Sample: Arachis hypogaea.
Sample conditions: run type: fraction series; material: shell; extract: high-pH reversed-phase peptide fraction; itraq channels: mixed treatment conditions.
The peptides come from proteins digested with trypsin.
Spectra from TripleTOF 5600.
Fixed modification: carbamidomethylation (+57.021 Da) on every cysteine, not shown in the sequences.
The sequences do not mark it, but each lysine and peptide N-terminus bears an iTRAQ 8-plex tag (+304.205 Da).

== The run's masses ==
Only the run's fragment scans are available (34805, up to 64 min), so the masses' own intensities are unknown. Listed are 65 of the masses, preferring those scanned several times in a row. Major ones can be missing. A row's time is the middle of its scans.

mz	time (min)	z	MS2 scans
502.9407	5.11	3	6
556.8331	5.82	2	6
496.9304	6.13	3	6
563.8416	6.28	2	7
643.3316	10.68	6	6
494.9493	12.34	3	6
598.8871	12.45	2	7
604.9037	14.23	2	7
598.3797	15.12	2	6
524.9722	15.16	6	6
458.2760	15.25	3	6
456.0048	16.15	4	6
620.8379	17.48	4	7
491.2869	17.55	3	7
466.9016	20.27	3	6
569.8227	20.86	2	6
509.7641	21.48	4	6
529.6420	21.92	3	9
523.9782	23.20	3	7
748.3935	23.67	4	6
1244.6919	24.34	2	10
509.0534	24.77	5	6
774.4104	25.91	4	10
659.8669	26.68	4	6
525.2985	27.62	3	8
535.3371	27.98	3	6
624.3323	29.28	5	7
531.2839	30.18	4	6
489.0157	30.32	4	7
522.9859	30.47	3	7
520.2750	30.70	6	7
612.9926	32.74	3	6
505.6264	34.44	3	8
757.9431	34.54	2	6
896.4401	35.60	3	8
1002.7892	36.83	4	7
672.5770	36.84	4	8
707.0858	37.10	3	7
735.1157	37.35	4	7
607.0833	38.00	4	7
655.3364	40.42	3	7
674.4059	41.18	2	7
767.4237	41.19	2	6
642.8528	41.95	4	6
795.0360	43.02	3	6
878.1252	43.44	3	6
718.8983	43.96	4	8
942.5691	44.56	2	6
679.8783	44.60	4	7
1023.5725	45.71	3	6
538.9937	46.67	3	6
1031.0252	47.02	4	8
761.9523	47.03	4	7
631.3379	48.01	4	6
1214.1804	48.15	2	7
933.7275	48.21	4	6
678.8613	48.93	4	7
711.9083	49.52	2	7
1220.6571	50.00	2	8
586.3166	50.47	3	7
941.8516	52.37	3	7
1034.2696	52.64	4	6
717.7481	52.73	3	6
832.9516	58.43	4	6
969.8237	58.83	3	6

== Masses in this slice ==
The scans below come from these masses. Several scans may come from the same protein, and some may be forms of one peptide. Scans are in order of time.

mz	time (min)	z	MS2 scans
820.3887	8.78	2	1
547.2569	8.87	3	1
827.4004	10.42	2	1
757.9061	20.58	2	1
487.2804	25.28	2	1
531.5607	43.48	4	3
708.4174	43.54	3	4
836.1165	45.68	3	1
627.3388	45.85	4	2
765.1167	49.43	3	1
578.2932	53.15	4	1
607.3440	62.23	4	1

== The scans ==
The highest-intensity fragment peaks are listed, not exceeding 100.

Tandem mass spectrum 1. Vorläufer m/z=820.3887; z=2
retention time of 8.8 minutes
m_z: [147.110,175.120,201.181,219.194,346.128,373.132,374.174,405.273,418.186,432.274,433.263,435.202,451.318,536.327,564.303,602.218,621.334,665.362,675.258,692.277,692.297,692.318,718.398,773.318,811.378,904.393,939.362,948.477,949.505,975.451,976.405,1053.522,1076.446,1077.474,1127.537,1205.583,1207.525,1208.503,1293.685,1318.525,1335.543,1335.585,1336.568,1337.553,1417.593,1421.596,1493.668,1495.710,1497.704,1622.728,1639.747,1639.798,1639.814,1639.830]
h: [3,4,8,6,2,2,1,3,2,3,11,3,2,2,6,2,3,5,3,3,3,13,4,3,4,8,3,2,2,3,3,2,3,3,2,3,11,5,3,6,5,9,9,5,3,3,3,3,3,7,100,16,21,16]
Matches:
1. QMTAPDQEMER: 0.99
Source protein: MI domain-containing protein (Ahy_A01g001384, A0A445EN38)
Labelled peaks: 175.12 (y1), 435.20 (y3), 692.30 (y5), 904.39 (y7), 1207.53 (y10), 433.26 (b1), 564.30 (b2), 665.36 (b3), 948.48 (b6), 1205.58 (b8), 718.40 (b4-H2O), 405.27 (a1), 536.33 (a2), 811.38 (parent-H2O++)

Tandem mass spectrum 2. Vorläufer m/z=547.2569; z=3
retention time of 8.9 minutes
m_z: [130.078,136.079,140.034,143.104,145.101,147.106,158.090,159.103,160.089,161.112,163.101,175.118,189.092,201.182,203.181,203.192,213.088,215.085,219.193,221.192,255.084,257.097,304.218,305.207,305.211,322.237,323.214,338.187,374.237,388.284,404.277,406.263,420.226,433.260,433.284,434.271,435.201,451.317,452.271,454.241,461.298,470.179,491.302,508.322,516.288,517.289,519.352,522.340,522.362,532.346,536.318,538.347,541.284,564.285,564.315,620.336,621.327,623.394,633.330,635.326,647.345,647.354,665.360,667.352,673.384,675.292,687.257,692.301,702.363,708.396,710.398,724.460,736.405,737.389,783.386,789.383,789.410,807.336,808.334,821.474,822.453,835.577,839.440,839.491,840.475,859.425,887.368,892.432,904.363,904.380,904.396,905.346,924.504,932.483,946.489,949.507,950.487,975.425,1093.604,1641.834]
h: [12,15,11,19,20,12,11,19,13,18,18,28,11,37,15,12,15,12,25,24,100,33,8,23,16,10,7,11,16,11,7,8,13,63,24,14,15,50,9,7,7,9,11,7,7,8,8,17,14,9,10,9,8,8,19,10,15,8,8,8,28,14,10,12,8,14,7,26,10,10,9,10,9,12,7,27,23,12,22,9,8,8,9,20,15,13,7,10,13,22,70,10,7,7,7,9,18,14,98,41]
The same neutral mass as scan 1, at another charge and at about the same time. The peaks in common include scan 1's b2, b3, y1, y3, y5 and y7.
Matches:
1. QMTAPDQEMER: 0.90
Source protein: MI domain-containing protein (Ahy_A01g001384, A0A445EN38)
Labelled peaks: 175.12 (y1), 435.20 (y3), 692.30 (y5), 807.34 (y6), 904.38 (y7), 975.43 (y8), 564.32 (b2), 665.36 (b3), 736.41 (b4), 158.09 (y1-NH3), 887.37 (y7-NH3), 647.35 (b3-H2O), 536.32 (a2), 305.21 (cleaved tag)

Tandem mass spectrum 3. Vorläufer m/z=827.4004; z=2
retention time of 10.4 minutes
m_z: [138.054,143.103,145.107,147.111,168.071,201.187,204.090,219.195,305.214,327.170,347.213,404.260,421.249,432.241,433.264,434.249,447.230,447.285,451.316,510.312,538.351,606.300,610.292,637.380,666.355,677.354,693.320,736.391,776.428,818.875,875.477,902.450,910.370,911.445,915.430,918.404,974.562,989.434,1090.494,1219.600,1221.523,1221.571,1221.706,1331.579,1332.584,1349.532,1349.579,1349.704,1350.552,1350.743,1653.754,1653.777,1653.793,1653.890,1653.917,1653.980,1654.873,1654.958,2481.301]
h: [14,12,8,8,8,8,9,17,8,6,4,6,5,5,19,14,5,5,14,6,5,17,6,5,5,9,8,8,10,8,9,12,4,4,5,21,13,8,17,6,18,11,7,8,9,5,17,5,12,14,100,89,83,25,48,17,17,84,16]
Matches:
1. QMTAPEQEMER: 0.90
Source protein: a variant or close relative of MI domain-containing protein (Ahy_A01g001384, A0A445EN38)
Labelled peaks: 918.40 (y7), 989.43 (y8), 1090.49 (y9), 1221.52 (y10), 433.26 (b1), 736.39 (b4), 1219.60 (b8), 818.88 (parent-NH3++), 1653.79 (parent), 305.21 (cleaved tag)

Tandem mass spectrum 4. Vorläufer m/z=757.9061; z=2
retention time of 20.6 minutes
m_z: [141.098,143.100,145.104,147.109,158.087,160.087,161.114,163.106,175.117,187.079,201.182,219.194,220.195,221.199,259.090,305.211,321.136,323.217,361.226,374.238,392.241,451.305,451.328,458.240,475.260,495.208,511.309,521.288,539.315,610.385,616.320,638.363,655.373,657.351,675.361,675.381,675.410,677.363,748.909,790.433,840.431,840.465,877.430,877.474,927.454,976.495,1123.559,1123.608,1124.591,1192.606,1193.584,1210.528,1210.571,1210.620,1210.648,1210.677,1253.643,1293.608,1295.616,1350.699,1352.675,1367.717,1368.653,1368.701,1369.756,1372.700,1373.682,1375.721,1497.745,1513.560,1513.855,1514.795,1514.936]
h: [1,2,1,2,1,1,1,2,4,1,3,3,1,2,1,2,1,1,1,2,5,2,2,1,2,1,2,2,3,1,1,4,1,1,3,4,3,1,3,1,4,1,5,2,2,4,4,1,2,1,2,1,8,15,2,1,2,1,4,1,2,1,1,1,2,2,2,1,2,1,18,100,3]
Matches:
1. SFVSDSINVSR: 0.99
Source protein: NADP-dependent oxidoreductase domain-containing protein (Ahy_A02g006687, A0A445EAM9)
Labelled peaks: 175.12 (y1), 475.26 (y4), 675.38 (y6), 877.43 (y8), 976.50 (y9), 1123.56 (y10), 392.24 (b1), 539.32 (b2), 840.43 (b5), 927.45 (b6), 1253.64 (b9), 458.24 (y4-NH3), 657.35 (y6-H2O), 511.31 (a2), 610.39 (a3), 748.91 (parent-H2O++), 1514.80 (parent), 305.21 (cleaved tag)

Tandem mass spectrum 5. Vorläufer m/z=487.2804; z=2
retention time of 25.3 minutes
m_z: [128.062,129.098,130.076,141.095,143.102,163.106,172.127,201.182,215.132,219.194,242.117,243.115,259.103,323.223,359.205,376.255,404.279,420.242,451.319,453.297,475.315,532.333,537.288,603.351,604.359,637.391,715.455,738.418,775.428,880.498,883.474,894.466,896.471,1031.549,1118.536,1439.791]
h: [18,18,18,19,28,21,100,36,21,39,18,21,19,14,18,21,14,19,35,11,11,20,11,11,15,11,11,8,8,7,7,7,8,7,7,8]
Matches: no peptide assigned

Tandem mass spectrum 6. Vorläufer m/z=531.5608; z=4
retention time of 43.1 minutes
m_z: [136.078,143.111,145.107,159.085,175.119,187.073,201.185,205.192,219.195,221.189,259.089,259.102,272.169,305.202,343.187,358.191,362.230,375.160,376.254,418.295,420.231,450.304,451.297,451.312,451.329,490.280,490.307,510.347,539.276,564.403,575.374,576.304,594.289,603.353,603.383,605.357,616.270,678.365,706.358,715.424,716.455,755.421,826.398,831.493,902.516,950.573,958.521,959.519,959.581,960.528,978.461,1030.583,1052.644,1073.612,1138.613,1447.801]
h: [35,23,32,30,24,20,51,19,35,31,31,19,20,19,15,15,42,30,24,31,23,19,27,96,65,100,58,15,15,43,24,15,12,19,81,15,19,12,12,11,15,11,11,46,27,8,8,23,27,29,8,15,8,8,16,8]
Matches:
1. GQLIDAGITSADILK: 0.99
Source protein: MI domain-containing protein (Ahy_A01g001384, A0A445EN38)
Labelled peaks: 451.31 (y1), 564.40 (y2), 950.57 (y6), 362.23 (b1), 490.28 (b2), 603.38 (b3), 716.46 (b4), 831.49 (b5), 902.52 (b6), 959.52 (b7), 575.37 (a3)

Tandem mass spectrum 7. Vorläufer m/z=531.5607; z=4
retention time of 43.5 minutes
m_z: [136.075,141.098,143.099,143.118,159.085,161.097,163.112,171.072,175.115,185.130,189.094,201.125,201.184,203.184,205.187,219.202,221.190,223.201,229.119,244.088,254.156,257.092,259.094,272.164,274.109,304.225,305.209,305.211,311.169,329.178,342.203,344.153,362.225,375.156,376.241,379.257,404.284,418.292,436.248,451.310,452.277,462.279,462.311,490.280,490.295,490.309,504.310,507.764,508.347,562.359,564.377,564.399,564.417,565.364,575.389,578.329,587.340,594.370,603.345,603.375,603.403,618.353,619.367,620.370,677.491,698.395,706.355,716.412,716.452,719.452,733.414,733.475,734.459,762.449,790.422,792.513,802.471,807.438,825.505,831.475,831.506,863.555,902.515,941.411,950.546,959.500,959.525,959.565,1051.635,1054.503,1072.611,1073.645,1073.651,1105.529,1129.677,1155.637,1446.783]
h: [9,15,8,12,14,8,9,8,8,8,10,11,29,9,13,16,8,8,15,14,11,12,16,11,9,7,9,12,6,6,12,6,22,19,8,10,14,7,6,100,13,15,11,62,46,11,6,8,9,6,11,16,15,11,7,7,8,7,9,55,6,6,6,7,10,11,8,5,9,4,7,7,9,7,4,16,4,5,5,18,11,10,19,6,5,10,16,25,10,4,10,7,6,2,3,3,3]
The same precursor as scan 6 and at about the same time. Shared peaks include scan 6's b3, b4, b5, b6, y1 and y2.
Matches:
1. GQLIDAGITSADILK: 0.99
Source protein: MI domain-containing protein (Ahy_A01g001384, A0A445EN38)
Labelled peaks: 451.31 (y1), 564.40 (y2), 677.49 (y3), 792.51 (y4), 863.56 (y5), 1051.64 (y7), 490.30 (b2), 603.38 (b3), 716.45 (b4), 831.48 (b5), 902.52 (b6), 959.57 (b7), 1072.61 (b8), 1446.78 (b12), 575.39 (a3), 342.20 (int LID), 305.21 (cleaved tag)

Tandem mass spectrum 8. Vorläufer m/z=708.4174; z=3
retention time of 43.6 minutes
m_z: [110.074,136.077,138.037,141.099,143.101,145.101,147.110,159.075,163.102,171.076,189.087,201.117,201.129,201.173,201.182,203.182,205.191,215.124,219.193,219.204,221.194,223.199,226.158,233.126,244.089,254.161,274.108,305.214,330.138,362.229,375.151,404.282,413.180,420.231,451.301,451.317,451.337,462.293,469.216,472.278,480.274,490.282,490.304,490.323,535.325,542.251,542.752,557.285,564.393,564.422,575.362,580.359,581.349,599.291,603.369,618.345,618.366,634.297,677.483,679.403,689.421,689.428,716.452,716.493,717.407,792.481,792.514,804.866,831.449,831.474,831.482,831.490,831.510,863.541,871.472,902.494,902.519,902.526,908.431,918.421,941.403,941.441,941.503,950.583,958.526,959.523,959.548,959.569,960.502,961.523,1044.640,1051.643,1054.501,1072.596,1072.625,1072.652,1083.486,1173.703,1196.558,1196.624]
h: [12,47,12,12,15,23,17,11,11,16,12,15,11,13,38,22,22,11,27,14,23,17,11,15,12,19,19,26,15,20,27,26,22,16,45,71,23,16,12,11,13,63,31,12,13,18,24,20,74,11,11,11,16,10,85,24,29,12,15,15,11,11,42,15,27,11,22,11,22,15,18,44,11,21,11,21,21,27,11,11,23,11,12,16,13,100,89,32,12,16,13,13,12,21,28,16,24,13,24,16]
Same neutral mass as scan 6, in a different charge state. Shared peaks include scan 6's b1, b3, b4, b5, b6, y1, y2 and y6.
Matches:
1. GQLIDAGITSADILK: 0.99
Source protein: MI domain-containing protein (Ahy_A01g001384, A0A445EN38)
Labelled peaks: 451.32 (y1), 226.16 (y1++), 564.39 (y2), 677.48 (y3), 792.51 (y4), 863.54 (y5), 950.58 (y6), 1051.64 (y7), 362.23 (b1), 603.37 (b3), 716.45 (b4), 831.49 (b5), 902.53 (b6), 959.55 (b7), 1072.63 (b8), 472.28 (b2-H2O), 462.29 (a2), 375.15 (int TSAD), 305.21 (cleaved tag)

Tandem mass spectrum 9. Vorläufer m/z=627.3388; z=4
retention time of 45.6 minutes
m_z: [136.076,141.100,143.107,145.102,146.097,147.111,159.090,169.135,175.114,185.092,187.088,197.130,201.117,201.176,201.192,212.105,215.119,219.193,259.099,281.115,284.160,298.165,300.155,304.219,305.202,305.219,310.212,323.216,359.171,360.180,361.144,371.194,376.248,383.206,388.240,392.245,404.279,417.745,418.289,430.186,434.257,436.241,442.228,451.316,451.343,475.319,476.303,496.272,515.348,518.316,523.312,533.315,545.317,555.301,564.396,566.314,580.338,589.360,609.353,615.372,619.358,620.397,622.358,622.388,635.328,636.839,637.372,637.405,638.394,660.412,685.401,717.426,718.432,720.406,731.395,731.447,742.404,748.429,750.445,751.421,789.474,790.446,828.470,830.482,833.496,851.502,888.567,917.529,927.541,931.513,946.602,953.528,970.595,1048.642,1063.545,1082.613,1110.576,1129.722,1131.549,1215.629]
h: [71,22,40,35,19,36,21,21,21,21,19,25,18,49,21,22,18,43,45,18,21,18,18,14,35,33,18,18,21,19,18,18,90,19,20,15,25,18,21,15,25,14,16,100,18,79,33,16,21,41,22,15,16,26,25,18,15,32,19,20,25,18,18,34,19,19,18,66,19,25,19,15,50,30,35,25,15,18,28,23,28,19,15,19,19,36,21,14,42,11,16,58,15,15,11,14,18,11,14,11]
Matches:
1. AVFQTLTTCVQSTQWK: 0.99
Source protein: Uncharacterized protein (Ahy_A01g004182, A0A445EVJ7)
Labelled peaks: 451.32 (y1), 637.41 (y2), 953.53 (y5), 376.25 (b1), 475.32 (b2), 622.39 (b3), 750.45 (b4), 851.50 (b5), 748.43 (y3-NH3), 833.50 (b5-H2O), 159.09 (imm(W))

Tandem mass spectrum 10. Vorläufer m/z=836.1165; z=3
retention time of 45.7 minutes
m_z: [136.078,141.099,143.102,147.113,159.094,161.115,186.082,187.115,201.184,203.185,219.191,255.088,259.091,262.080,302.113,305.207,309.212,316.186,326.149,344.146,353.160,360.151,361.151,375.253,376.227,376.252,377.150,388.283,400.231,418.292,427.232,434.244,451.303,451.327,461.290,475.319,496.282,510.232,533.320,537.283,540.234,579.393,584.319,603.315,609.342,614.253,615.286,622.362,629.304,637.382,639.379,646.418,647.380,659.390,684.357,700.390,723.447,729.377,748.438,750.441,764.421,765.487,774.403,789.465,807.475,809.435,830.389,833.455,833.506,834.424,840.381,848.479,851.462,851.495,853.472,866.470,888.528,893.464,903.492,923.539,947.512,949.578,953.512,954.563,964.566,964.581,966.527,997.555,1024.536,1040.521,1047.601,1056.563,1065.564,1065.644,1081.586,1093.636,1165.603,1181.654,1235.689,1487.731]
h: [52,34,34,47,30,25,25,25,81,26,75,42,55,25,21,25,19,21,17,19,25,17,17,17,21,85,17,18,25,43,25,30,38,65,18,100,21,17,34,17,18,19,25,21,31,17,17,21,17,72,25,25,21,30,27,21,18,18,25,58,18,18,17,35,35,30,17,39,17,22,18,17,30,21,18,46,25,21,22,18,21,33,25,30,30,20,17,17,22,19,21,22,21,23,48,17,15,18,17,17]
The same neutral mass as scan 9, at another charge and at about the same time. Shared peaks include scan 9's b1, b2, b4 and b5.
Matches:
1. AVFQTLTTCVQSTQWK: 0.90
Source protein: Uncharacterized protein (Ahy_A01g004182, A0A445EVJ7)
Labelled peaks: 1081.59 (y6), 376.25 (b1), 475.32 (b2), 750.44 (b4), 851.50 (b5), 964.58 (b6), 1065.64 (b7), 748.44 (y3-NH3), 848.48 (y4-H2O), 1047.60 (b7-H2O), 159.09 (imm(W))

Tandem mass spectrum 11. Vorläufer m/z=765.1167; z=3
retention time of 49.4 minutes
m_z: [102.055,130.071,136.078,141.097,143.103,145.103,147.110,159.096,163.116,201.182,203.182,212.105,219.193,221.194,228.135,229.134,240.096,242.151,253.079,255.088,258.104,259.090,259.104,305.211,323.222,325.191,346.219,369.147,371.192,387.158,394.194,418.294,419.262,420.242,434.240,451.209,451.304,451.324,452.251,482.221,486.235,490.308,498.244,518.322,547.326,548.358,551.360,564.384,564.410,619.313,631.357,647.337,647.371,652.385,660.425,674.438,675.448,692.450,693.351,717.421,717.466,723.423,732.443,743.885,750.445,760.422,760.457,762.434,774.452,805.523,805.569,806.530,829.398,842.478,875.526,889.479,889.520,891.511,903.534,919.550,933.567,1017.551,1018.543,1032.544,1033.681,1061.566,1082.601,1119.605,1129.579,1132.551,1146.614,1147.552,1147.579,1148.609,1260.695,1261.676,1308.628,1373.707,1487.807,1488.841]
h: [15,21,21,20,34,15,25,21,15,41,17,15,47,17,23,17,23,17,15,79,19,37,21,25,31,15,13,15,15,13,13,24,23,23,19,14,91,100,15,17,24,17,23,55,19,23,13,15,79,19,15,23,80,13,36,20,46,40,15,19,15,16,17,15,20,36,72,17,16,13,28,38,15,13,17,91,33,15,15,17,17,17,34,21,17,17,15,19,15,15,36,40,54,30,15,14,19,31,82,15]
Matches:
1. IIENNEEARIRLSK: 0.45
2. anything else: 0.55
Source protein: Protein FAR1-RELATED SEQUENCE (Ahy_B08g090697, A0A444Y0H6), if the peptide is right
Labelled peaks: 451.32 (y1), 760.46 (y10++), 418.29 (b1), 660.43 (b3), 774.45 (b4), 1017.55 (b6), 1146.61 (b7), 1373.71 (b9), 1129.58 (b7-NH3), 102.06 (imm(E)), 305.21 (cleaved tag)

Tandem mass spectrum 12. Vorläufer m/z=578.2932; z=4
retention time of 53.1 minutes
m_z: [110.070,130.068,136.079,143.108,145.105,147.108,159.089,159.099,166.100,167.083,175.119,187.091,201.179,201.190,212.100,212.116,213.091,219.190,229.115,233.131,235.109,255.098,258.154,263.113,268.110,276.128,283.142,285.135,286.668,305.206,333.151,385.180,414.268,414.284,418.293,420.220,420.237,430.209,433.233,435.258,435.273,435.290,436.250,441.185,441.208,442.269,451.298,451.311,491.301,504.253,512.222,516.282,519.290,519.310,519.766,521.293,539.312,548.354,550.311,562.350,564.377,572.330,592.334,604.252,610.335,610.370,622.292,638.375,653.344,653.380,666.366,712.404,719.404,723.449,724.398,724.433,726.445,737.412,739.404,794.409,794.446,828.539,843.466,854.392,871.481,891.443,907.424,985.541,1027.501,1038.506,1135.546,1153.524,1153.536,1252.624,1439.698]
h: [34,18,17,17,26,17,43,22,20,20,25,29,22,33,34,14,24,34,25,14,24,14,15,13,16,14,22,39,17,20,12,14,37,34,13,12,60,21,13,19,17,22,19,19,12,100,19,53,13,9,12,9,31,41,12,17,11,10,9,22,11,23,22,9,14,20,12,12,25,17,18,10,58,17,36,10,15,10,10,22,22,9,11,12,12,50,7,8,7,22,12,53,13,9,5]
Matches:
1. HPNAFWVDFGDFHFLR at M+1: 0.99
Source protein: Uncharacterized protein (Ahy_A06g029247, A0A445CSP0)
Labelled peaks: 175.12 (y1), 435.27 (y3), 572.33 (y4), 286.67 (y4++), 719.40 (y5), 891.44 (y7), 1038.51 (y8), 519.77 (y8++), 1153.54 (y9), 385.18 (y9+++), 1252.62 (y10), 442.27 (b1), 653.38 (b3), 724.40 (b4), 871.48 (b5), 1135.55 (y9-H2O), 414.28 (a1), 283.14 (int PNA), 430.21 (int PNAF), 110.07 (imm(H)), 159.09 (imm(W))

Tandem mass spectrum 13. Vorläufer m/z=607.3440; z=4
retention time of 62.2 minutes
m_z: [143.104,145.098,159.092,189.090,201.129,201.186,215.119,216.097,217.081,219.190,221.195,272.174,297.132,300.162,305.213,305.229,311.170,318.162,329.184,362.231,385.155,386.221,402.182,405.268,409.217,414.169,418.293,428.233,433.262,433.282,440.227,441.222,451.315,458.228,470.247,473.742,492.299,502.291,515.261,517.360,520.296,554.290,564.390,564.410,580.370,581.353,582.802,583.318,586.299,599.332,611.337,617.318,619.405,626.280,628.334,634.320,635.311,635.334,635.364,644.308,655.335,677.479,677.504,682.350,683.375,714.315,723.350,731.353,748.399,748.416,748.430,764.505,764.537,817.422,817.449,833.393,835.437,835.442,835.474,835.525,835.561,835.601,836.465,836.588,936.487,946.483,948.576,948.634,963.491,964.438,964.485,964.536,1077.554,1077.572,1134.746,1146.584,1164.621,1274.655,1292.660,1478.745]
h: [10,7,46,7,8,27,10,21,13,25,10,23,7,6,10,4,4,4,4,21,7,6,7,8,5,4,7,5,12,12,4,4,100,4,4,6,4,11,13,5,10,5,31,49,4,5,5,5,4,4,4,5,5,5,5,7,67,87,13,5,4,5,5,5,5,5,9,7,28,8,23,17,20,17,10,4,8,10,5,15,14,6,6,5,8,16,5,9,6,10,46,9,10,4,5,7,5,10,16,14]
Matches:
1. GASDISEISQWIASIIK: 0.99
Source protein: J domain-containing protein (Ahy_A08g041303, A0A445C2B4)
Labelled peaks: 451.32 (y1), 564.41 (y2), 677.48 (y3), 764.51 (y4), 835.56 (y5), 948.63 (y6), 362.23 (b1), 520.30 (b3), 635.33 (b4), 748.42 (b5), 835.44 (b6), 964.49 (b7), 1077.57 (b8), 1164.62 (b9), 1292.66 (b10), 1478.75 (b11), 502.29 (b3-H2O), 617.32 (b4-H2O), 817.45 (b6-H2O), 946.48 (b7-H2O), 1146.58 (b9-H2O), 1274.66 (b10-H2O), 492.30 (a3), 936.49 (a7), 216.10 (int SQ), 217.08 (int SE), 515.26 (int ISQW), 159.09 (imm(W)), 305.21 (cleaved tag)

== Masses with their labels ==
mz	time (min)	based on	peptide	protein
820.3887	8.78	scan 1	QMTAPDQEMER	MI domain-containing protein (A0A445EN38)
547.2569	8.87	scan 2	QMTAPDQEMER	MI domain-containing protein (A0A445EN38)
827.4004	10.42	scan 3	QMTAPEQEMER	a variant or close relative of MI domain-containing protein (A0A445EN38)
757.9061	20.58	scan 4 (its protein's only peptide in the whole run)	SFVSDSINVSR	NADP-dependent oxidoreductase domain-containing protein (A0A445EAM9) (rests on one peptide)
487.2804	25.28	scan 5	unknown	-
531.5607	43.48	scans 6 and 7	GQLIDAGITSADILK	MI domain-containing protein (A0A445EN38)
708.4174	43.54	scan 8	GQLIDAGITSADILK	MI domain-containing protein (A0A445EN38)
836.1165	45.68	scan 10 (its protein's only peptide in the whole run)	AVFQTLTTCVQSTQWK	Uncharacterized protein (A0A445EVJ7) (rests on one peptide)
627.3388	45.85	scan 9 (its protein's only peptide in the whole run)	AVFQTLTTCVQSTQWK	Uncharacterized protein (A0A445EVJ7) (rests on one peptide)
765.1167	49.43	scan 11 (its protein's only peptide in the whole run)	IIENNEEARIRLSK (only a guess)	Protein FAR1-RELATED SEQUENCE (A0A444Y0H6), if the peptide is right (rests on one peptide)
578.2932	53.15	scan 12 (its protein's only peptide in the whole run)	HPNAFWVDFGDFHFLR at M+1	Uncharacterized protein (A0A445CSP0) (rests on one peptide)
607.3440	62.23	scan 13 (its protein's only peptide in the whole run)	GASDISEISQWIASIIK	J domain-containing protein (A0A445C2B4) (rests on one peptide)

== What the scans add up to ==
- Scans 1, 2, 3, 6, 7 and 8: 3 peptides of MI domain-containing protein (Ahy_A01g001384, A0A445EN38) or of its close relatives.